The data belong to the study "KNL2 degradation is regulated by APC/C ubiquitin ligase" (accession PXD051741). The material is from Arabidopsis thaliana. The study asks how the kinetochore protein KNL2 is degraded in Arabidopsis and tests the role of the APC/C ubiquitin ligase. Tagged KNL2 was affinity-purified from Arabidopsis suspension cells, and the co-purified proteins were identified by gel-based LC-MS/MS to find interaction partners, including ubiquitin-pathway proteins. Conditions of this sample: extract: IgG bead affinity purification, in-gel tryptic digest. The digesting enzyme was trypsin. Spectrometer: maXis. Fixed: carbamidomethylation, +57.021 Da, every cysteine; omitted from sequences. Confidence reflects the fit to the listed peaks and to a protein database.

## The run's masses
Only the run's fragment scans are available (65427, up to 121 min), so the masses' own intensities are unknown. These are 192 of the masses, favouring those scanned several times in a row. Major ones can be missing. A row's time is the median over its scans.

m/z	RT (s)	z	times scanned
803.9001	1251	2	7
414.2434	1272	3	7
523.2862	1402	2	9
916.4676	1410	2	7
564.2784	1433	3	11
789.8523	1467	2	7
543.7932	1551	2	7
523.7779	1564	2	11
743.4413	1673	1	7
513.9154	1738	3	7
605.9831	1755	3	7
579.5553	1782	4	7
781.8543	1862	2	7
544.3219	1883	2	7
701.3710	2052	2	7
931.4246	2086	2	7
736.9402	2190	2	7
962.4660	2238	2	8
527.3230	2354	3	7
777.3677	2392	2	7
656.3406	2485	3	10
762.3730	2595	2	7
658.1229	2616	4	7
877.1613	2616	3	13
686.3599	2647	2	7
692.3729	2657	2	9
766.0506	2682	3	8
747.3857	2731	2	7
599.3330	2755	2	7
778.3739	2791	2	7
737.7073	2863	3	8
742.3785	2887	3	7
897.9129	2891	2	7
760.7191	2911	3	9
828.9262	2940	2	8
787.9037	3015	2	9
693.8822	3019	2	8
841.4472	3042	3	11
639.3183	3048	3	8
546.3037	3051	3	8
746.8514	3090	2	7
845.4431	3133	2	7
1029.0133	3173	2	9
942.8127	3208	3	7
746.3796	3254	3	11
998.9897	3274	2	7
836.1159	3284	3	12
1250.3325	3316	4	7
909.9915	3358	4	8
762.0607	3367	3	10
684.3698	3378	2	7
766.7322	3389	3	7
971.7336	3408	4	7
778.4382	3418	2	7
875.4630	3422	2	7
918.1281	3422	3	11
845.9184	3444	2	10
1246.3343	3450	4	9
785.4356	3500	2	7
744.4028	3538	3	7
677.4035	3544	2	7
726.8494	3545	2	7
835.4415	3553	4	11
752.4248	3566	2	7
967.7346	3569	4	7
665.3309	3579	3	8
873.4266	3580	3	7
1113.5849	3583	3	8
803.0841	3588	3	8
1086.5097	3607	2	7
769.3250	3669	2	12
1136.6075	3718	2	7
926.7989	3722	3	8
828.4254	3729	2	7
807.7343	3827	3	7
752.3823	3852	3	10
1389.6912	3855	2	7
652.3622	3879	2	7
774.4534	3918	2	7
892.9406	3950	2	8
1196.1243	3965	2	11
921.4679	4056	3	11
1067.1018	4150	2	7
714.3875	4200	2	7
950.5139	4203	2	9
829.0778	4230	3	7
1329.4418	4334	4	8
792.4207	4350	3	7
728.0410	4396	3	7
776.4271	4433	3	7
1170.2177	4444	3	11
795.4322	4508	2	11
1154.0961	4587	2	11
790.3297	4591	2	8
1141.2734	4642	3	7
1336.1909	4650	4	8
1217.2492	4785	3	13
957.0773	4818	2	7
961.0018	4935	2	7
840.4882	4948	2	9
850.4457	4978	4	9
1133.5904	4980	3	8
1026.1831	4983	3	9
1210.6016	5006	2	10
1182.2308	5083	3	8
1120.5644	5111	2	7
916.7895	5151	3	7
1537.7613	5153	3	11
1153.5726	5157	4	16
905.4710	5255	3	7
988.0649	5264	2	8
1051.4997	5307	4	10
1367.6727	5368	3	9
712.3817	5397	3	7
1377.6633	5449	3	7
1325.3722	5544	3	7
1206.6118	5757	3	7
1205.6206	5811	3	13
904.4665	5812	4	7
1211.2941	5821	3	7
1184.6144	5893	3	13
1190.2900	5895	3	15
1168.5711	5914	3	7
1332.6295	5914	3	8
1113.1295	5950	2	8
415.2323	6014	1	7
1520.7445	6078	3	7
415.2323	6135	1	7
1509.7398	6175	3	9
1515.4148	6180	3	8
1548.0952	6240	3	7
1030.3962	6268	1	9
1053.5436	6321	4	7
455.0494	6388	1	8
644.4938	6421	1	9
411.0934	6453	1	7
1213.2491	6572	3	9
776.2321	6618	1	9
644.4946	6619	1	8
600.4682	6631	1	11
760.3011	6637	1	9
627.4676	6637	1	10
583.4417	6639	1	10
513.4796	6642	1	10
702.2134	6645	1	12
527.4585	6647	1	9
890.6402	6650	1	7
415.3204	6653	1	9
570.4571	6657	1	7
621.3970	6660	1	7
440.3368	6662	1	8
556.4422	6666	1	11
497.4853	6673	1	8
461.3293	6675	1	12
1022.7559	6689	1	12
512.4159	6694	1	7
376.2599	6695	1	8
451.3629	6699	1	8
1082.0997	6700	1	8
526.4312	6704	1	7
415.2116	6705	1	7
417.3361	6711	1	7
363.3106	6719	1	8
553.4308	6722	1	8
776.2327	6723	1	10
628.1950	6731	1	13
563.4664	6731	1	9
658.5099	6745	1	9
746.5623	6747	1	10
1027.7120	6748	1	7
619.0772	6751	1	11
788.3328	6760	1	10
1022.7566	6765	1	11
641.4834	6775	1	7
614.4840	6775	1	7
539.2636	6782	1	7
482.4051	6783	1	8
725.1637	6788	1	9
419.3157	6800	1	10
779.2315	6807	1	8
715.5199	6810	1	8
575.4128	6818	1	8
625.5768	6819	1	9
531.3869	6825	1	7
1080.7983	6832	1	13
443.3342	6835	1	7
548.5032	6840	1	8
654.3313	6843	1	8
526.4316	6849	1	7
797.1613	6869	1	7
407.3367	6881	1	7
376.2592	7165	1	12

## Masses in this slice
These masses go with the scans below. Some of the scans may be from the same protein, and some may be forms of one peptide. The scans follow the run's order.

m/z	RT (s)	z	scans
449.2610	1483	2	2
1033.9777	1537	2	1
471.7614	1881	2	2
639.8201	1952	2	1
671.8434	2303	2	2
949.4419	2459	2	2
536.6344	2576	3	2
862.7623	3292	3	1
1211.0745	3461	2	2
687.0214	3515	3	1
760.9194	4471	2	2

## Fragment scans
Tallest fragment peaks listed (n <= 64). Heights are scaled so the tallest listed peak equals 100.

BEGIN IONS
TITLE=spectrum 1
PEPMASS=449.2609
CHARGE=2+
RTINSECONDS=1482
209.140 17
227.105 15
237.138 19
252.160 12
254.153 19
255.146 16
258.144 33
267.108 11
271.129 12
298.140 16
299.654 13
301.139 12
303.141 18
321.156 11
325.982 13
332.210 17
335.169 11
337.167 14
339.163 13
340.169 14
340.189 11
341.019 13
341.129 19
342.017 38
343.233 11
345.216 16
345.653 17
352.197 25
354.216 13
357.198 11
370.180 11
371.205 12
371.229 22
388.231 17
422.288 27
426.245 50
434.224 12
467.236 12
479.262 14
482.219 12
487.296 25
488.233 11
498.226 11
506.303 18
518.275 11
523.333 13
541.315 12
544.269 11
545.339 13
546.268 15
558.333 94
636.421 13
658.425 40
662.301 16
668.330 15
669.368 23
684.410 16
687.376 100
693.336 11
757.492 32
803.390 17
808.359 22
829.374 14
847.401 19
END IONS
Marked peaks: 388.231 = y3 +VNR, 487.296 = y4 +V, 558.333 = y5 +A, 687.376 = y6 +E, 340.189 = b3 +LPE, 371.205 = y3-NH3, 541.315 = y5-NH3, 669.368 = y6-H2O, 298.140 = int. PEA
Candidate: LPEAVVNR
Chance of being right: 99%
Next best: none found
Source protein: eIF-2-alpha kinase GCN2 (GCN2, Q9LX30)

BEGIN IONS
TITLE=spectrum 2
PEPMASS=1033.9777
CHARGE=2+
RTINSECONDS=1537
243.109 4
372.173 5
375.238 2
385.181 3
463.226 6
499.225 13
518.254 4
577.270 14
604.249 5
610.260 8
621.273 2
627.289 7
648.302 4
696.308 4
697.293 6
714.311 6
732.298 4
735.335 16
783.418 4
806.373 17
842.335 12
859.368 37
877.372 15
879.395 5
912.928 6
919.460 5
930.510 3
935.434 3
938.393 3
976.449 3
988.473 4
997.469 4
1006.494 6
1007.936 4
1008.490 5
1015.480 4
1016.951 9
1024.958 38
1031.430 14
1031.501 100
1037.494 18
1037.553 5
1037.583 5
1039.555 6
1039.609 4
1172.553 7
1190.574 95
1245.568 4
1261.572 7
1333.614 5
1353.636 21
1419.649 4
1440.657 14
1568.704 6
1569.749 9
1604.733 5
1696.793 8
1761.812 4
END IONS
Marked peaks: 463.226 = y4, 577.270 = y5 +N, 648.302 = y6 +A, 735.335 = y7 +S, 806.373 = y8 +A, 919.460 = y9 +L, 1006.494 = y10 +S, 1190.574 = y12 +PS, 1353.636 = y13 +Y, 1440.657 = y14 +S, 1568.704 = y15 +Q, 1696.793 = y16 +Q, 912.928 = y17²⁺ +Q, 243.109 = b2 +NQ, 499.225 = b4 +QQ, 627.289 = b5 +Q, 714.311 = b6 +S, 877.372 = b7 +Y, 1261.572 = b11, 1419.649 = b13 +AS, 1604.733 = b15 +AN, 988.473 = y10-H2O, 1172.553 = y12-H2O, 610.260 = b5-NH3, 696.308 = b6-H2O, 697.293 = b6-NH3, 859.368 = b7-H2O, 1024.958 = precursor-H2O²⁺, 385.181 = int. QQQ
Candidate: NQQQQSYPSSLASANSSNR
Chance of being right: 99%
Next best: none found
Source protein: Methyltransferase-like protein 1 (C24_LOCUS17477, A0A5S9XQV3)

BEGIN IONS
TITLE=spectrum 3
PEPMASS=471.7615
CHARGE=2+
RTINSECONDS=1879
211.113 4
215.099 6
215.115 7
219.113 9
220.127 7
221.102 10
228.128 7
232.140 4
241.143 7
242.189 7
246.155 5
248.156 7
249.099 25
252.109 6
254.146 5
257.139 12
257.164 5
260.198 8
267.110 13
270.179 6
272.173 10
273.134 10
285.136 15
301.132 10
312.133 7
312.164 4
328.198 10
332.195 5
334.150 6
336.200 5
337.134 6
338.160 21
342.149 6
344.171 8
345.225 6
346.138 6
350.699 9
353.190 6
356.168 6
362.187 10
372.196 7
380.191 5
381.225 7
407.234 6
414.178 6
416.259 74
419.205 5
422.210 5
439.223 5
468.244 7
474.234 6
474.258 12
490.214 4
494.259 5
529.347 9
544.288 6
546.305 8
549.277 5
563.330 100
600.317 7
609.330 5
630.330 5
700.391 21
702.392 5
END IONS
Marked peaks: 232.140 = y2 +GR, 345.225 = y3 +L, 416.259 = y4 +A, 563.330 = y5 +F, 700.391 = y6 +H, 350.699 = y6²⁺, 380.191 = b3 +IEH, 215.115 = y2-NH3, 328.198 = y3-NH3, 546.305 = y5-NH3, 362.187 = b3-H2O, 332.195 = int. FAL, 414.178 = int. EHF
Candidate: IEHFALGR
Chance of being right: 98%
Next best: none found
Source protein: Methyltransferase-like protein 1 (C24_LOCUS17477, A0A5S9XQV3)

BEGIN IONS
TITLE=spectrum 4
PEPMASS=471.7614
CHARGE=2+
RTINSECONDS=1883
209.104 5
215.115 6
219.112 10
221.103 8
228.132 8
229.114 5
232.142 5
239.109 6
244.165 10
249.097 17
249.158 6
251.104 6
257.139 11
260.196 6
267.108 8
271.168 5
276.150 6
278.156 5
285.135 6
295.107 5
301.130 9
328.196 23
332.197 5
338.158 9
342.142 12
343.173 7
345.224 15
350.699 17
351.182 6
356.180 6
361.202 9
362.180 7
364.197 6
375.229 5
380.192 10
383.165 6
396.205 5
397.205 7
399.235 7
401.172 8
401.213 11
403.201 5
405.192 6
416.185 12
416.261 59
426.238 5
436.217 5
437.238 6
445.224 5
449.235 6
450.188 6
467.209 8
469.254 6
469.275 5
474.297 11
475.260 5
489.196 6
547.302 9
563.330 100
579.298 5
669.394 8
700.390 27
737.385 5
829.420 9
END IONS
Same precursor as scan 3 and at about the same time. The peaks in common include that scan's b3, y2, y3, y4, y5, y6 and y6²⁺.
Marked peaks: 232.142 = y2 +GR, 345.224 = y3 +L, 416.261 = y4 +A, 563.330 = y5 +F, 700.390 = y6 +H, 350.699 = y6²⁺, 380.192 = b3 +IEH, 215.115 = y2-NH3, 328.196 = y3-NH3, 399.235 = y4-NH3, 362.180 = b3-H2O, 219.112 = int. FA, 249.097 = int. EH-H2O, 257.139 = int. HF-CO, 267.108 = int. EH, 285.135 = int. HF, 332.197 = int. FAL, 469.254 = int. HFAL
Candidate: IEHFALGR
Chance of being right: 99%
Next best: none found
Source protein: Methyltransferase-like protein 1 (C24_LOCUS17477, A0A5S9XQV3)

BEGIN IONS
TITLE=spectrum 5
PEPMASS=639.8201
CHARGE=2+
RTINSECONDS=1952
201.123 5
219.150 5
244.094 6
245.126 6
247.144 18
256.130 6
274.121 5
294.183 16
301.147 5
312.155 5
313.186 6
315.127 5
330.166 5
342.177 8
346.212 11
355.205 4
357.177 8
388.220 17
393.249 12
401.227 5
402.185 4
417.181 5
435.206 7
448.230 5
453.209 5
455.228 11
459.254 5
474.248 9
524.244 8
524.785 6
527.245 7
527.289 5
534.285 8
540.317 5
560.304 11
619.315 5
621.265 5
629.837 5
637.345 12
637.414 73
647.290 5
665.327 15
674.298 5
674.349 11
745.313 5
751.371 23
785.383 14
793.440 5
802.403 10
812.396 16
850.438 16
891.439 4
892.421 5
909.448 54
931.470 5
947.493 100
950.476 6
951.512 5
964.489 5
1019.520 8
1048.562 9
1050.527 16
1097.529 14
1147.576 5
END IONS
Marked peaks: 388.220 = y4, 459.254 = y5 +A, 560.304 = y6 +T, 674.349 = y7 +N, 802.403 = y8 +Q, 1050.527 = y10 +TF, 330.166 = b3 +DIT, 313.186 = y3-H2O, 785.383 = y8-NH3, 931.470 = y9-H2O, 312.155 = b3-H2O, 201.123 = a2
Candidate: DITFQNTAGPSK
Chance of being right: 99%
Next best: none found
Source protein: Pectinesterase 2 (PME2, Q42534) (or a close relative)
Another precursor seems to contribute: GAAEPVLNAYDR, charge 2, m/z 638.32; its peaks: 453.209 = y3, 524.244 = y4, 751.371 = y6, 850.438 = y7, 947.493 = y8, 1147.576 = y10

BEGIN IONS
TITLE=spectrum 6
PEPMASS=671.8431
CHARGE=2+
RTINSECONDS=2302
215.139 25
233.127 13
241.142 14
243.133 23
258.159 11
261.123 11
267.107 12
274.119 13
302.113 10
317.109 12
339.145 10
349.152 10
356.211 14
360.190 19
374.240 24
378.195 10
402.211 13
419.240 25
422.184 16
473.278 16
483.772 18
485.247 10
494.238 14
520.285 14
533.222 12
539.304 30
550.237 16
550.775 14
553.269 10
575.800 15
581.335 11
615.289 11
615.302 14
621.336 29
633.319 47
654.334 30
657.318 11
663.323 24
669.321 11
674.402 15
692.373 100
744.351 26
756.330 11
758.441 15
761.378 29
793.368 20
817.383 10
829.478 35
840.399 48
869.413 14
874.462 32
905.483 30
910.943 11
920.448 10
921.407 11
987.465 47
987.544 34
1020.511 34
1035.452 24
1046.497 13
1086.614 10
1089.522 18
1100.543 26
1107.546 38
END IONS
Marked peaks: 539.304 = y4, 654.334 = y5 +D, 840.399 = y7 +GE, 987.465 = y8 +F, 494.238 = y8²⁺, 1100.543 = y9 +L, 550.775 = y9²⁺, 615.302 = y10²⁺ +E, 243.133 = b2 +LE, 356.211 = b3 +L, 215.139 = a2, 663.323 = precursor-NH3²⁺
Candidate: LELFGEDHNIR
Chance of being right: 99%
Next best: none found
Source protein: Methyltransferase-like protein 1 (C24_LOCUS17477, A0A5S9XQV3)

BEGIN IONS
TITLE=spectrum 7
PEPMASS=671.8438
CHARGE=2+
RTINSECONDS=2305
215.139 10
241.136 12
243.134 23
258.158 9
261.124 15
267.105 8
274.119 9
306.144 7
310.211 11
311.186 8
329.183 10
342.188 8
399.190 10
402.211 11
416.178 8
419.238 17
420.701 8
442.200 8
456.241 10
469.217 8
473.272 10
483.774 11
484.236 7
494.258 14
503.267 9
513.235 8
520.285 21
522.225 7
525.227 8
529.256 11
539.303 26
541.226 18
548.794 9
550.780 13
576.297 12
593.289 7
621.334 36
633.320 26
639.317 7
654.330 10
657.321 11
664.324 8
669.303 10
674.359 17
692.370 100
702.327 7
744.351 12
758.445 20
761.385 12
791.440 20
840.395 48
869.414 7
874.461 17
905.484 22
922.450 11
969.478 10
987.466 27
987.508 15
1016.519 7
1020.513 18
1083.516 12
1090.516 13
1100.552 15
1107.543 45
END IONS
The same precursor as scan 6 and at about the same time. The peaks in common include that scan's b2, y4, y5, y7, y8, y9 and y9²⁺.
Marked peaks: 539.303 = y4, 654.330 = y5 +D, 840.395 = y7 +GE, 420.701 = y7²⁺, 987.466 = y8 +F, 1100.552 = y9 +L, 550.780 = y9²⁺, 243.134 = b2 +LE, 1083.516 = y9-NH3, 215.139 = a2
Candidate: LELFGEDHNIR
Chance of being right: 99%
Next best: none found
Source protein: Methyltransferase-like protein 1 (C24_LOCUS17477, A0A5S9XQV3)

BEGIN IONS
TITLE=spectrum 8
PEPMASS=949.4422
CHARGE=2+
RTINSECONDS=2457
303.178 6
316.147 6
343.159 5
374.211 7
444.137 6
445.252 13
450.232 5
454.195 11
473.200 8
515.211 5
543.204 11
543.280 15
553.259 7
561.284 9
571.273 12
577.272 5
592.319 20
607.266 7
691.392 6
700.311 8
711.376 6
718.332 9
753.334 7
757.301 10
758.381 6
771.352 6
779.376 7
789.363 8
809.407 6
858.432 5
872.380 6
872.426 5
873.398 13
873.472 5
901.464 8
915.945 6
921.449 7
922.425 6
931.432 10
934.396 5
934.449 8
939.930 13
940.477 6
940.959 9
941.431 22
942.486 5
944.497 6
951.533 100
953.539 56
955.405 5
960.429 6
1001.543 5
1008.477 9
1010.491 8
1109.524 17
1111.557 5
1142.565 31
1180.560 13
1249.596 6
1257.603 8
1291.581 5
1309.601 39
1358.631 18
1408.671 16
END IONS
Marked peaks: 303.178 = y2 +QR, 374.211 = y3 +A, 445.252 = y4 +A, 592.319 = y5 +F, 691.392 = y6 +V, 921.449 = y8 +DD, 1008.477 = y9 +S, 1109.524 = y10 +T, 1180.560 = y11 +A, 1309.601 = y12 +E, 1408.671 = y13 +V, 718.332 = b7, 789.363 = b8 +A, 1291.581 = y12-H2O, 343.159 = b4-H2O, 571.273 = b6-H2O, 700.311 = b7-H2O, 771.352 = b8-H2O
Candidate: TATSEVEATSDDVFAAQR
Chance of being right: 99%
Next best: none found
Source protein: ATP-dependent DNA helicase homolog RECG1, chloroplastic/mitochondrial (RECG1, F4INA9)

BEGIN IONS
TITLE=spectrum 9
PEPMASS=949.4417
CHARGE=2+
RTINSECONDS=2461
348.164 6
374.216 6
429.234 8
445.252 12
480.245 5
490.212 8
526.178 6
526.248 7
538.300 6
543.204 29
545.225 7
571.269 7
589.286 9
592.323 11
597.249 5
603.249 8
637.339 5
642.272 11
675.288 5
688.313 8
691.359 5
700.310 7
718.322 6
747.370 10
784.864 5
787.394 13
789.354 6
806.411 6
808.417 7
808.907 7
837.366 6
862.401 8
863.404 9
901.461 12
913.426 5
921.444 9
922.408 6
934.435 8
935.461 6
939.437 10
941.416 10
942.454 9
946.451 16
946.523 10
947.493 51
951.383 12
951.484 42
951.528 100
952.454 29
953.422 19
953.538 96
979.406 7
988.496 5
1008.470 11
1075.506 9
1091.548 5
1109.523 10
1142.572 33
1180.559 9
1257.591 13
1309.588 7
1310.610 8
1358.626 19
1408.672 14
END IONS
The same precursor as scan 8 and at about the same time. Shared peaks include that scan's y4, y5, y8, y9, y10, y11, y12 and y13.
Marked peaks: 374.216 = y3 +AQR, 445.252 = y4 +A, 592.323 = y5 +F, 806.411 = y7 +DV, 921.444 = y8 +D, 1008.470 = y9 +S, 1109.523 = y10 +T, 1180.559 = y11 +A, 1309.588 = y12 +E, 1408.672 = y13 +V, 863.404 = y16²⁺ +TSE, 490.212 = b5, 589.286 = b6 +V, 718.322 = b7 +E, 789.354 = b8 +A, 571.269 = b6-H2O, 700.310 = b7-H2O
Candidate: TATSEVEATSDDVFAAQR
Chance of being right: 99%
Next best: none found
Source protein: ATP-dependent DNA helicase homolog RECG1, chloroplastic/mitochondrial (RECG1, F4INA9)

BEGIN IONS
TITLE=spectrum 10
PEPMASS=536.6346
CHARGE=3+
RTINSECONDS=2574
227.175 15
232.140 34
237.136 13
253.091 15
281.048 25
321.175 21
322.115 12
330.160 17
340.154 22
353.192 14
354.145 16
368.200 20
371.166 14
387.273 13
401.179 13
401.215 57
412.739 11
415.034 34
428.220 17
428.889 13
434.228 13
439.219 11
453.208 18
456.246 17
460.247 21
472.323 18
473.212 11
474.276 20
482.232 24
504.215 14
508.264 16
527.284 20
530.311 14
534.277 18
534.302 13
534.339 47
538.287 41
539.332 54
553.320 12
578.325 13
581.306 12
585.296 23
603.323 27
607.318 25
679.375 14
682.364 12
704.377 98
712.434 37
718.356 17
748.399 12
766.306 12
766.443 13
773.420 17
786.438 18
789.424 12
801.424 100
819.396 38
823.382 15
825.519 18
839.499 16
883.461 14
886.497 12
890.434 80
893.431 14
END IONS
Marked peaks: nothing assigned
Candidate: unassigned

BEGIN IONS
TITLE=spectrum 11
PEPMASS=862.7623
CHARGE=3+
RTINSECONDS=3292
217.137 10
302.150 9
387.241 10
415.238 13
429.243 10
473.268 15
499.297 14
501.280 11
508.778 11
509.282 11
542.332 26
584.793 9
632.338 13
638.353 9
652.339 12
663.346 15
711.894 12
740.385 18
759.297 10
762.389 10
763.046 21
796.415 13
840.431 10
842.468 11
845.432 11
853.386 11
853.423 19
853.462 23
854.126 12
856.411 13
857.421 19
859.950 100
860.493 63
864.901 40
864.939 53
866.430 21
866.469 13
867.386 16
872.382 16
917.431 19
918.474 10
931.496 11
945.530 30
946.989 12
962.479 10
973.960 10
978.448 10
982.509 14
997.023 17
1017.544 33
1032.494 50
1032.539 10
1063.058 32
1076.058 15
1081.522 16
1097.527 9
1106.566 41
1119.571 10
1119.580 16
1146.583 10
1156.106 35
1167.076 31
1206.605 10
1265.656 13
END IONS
Marked peaks: 945.530 = y8, 473.268 = y8²⁺, 1032.539 = y9 +S, 762.389 = y13²⁺, 997.023 = y17²⁺, 982.509 = b17-H2O²⁺
Candidate: YSDN[Deamidated]LLEQVEKYASARLENQSK
Chance of being right: 25%
Next best: none found
Source protein: ATP-dependent DNA helicase homolog RECG1, chloroplastic/mitochondrial (RECG1, F4INA9), if the peptide is right

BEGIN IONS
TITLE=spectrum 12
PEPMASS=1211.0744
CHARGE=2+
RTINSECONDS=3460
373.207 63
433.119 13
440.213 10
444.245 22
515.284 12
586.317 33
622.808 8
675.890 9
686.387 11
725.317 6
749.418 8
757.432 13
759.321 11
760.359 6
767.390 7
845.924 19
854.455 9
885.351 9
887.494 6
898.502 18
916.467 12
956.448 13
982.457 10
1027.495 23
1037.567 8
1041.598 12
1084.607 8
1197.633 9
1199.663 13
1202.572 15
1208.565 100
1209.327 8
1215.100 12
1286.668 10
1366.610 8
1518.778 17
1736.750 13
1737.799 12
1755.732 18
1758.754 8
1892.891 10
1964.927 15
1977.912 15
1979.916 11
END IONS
Marked peaks: 373.207 = y3 +PEK, 444.245 = y4 +A, 515.284 = y5 +A, 586.317 = y6 +A, 898.502 = y10, 1199.663 = y13 +TTV, 1518.778 = y16 +GDF, 1892.891 = y20, 982.457 = y21²⁺ +A, 759.321 = b8, 1736.750 = b19, 1977.912 = b22 +VAA, 440.213 = b5-H2O, 885.351 = b10-H2O, 1202.572 = precursor-NH3²⁺
Candidate: ADATVADDGSGDFTTVAAAVAAAPEK
Chance of being right: 90%
Next best: none found
Source protein: Pectinesterase 2 (PME2, Q42534)

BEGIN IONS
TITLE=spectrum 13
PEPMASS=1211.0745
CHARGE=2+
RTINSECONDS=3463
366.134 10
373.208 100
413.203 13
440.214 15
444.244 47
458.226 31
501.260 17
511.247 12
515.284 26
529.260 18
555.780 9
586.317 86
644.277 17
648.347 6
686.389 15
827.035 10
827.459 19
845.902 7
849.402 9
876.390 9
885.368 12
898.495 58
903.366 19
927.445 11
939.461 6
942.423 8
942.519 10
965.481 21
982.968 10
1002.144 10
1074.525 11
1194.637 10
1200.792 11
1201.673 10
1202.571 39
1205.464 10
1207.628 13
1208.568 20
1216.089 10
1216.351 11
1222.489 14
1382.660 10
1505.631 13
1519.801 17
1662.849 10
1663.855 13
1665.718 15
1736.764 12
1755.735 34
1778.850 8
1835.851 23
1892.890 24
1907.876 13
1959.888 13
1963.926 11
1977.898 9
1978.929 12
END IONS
The same precursor as scan 12 and at about the same time. The peaks in common include that scan's b19, b22, y3, y4, y5, y6, y10 and y20.
Marked peaks: 373.208 = y3 +PEK, 444.244 = y4 +A, 515.284 = y5 +A, 586.317 = y6 +A, 827.459 = y9 +AAV, 898.495 = y10 +A, 1662.849 = y18, 1892.890 = y20 +DD, 1963.926 = y21 +A, 458.226 = b5, 529.260 = b6 +A, 644.277 = b7 +D, 903.366 = b10 +DGS, 1222.489 = b13 +GDF, 1665.718 = b18, 1736.764 = b19 +A, 1835.851 = b20 +V, 1977.898 = b22 +AA, 440.214 = b5-H2O, 511.247 = b6-H2O, 885.368 = b10-H2O, 1505.631 = b16-H2O, 1959.888 = b22-H2O, 1202.571 = precursor-NH3²⁺, 1663.855 = y18 isotope
Candidate: ADATVADDGSGDFTTVAAAVAAAPEK
Chance of being right: 99%
Next best: none found
Source protein: Pectinesterase 2 (PME2, Q42534)

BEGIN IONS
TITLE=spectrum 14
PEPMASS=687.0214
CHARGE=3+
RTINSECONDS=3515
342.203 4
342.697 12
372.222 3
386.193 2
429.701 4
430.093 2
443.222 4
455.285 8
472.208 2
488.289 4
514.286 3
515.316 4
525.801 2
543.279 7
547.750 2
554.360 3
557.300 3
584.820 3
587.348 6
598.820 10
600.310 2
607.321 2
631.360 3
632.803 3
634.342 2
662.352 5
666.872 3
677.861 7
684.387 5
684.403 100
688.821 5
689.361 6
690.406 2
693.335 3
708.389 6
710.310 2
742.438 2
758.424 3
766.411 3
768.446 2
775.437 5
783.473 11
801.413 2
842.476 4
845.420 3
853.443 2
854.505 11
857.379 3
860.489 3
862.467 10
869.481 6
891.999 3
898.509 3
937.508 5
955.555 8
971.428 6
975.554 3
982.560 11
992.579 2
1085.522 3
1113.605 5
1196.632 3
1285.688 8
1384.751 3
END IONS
Marked peaks: 488.289 = y4, 775.437 = y7 +SIS, 862.467 = y8 +S, 975.554 = y9 +L, 710.310 = b7, 857.379 = b8 +F, 971.428 = b9 +N, 666.872 = y12-NH3²⁺
Candidate: SHTSAPEFNLLSSISPLMK
Chance of being right: 90%
Next best: none found
Source protein: Polyprenal reductase 2 (PPRD2, Q9SI62)

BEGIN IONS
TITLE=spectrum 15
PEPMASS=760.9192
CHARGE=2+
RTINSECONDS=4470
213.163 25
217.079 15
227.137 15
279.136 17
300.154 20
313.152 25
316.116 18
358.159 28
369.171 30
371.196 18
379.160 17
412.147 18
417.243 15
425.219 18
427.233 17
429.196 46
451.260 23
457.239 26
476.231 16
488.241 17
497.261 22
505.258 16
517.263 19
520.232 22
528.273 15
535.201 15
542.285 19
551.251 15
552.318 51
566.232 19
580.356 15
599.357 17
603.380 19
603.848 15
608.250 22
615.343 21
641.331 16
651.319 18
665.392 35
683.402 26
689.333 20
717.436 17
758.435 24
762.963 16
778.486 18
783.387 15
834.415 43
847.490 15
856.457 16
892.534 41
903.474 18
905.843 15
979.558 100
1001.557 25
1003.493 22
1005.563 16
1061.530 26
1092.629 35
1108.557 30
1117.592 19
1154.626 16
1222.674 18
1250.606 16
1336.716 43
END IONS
Marked peaks: 451.260 = y3 +YLR, 552.318 = y4 +T, 665.392 = y5 +L, 778.486 = y6 +L, 892.534 = y7 +N, 979.558 = y8 +S, 1092.629 = y9 +L, 1336.716 = y11 +DE, 300.154 = b3 +ALD, 429.196 = b4 +E, 542.285 = b5 +L, 856.457 = b8 +SNL
Candidate: ALDELSNLLTYLR
Chance of being right: 99%
Next best: none found
Source protein: eIF-2-alpha kinase GCN2 (GCN2, Q9LX30)

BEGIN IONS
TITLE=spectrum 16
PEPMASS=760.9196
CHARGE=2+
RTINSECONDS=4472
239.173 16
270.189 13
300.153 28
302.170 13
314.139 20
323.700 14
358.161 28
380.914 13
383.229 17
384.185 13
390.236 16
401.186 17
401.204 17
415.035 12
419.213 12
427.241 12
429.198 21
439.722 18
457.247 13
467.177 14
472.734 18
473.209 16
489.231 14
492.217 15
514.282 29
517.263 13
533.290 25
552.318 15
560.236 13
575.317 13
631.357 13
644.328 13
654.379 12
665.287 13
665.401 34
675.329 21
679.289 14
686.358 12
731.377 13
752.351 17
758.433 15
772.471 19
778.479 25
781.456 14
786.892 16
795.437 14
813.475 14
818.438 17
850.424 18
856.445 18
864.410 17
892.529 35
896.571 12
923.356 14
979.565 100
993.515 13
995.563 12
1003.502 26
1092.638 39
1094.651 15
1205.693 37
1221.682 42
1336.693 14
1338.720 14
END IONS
Same precursor as scan 15 and at about the same time. Recurring here: that scan's b8, y4, y5, y6, y7, y8, y9 and y11.
Marked peaks: 552.318 = y4, 665.401 = y5 +L, 778.479 = y6 +L, 892.529 = y7 +N, 979.565 = y8 +S, 1092.638 = y9 +L, 1221.682 = y10 +E, 1336.693 = y11 +D, 300.153 = b3 +ALD, 429.198 = b4 +E, 856.445 = b8, 401.204 = a4, 358.161 = int. LDE
Candidate: ALDELSNLLTYLR
Chance of being right: 99%
Next best: none found
Source protein: eIF-2-alpha kinase GCN2 (GCN2, Q9LX30)

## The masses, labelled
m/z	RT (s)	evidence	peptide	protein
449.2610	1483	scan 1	LPEAVVNR	GCN2
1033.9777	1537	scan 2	NQQQQSYPSSLASANSSNR	Methyltransferase-like protein 1 (A0A5S9XQV3)
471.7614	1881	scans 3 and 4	IEHFALGR	Methyltransferase-like protein 1 (A0A5S9XQV3)
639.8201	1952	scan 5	DITFQNTAGPSK	PME2 (or a close relative)
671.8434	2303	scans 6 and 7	LELFGEDHNIR	Methyltransferase-like protein 1 (A0A5S9XQV3)
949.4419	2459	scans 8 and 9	TATSEVEATSDDVFAAQR	RECG1
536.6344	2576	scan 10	not assigned	-
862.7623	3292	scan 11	YSDN[Deamidated]LLEQVEKYASARLENQSK (only a guess)	RECG1, if the peptide is right
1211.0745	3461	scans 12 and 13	ADATVADDGSGDFTTVAAAVAAAPEK	PME2
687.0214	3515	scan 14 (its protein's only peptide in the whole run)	SHTSAPEFNLLSSISPLMK	PPRD2 (rests on one peptide)
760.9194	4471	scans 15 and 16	ALDELSNLLTYLR	GCN2

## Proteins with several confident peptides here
- Scans 1, 15 and 16: 2 peptides of eIF-2-alpha kinase GCN2 (GCN2, Q9LX30). These scans cover residues 985-992 and 1024-1036 of its 1241 residues.
- Scans 2, 3, 4, 6 and 7: 3 peptides of Methyltransferase-like protein 1 (C24_LOCUS17477, A0A5S9XQV3). These scans cover residues 787-794, 797-807 and 872-890 of its 963 residues.
- Scans 5, 12 and 13: 2 peptides of Pectinesterase 2 (PME2, Q42534). These scans cover residues 275-300 and 368-379 of its 587 residues. 1 of the peptides could also come from a close relative.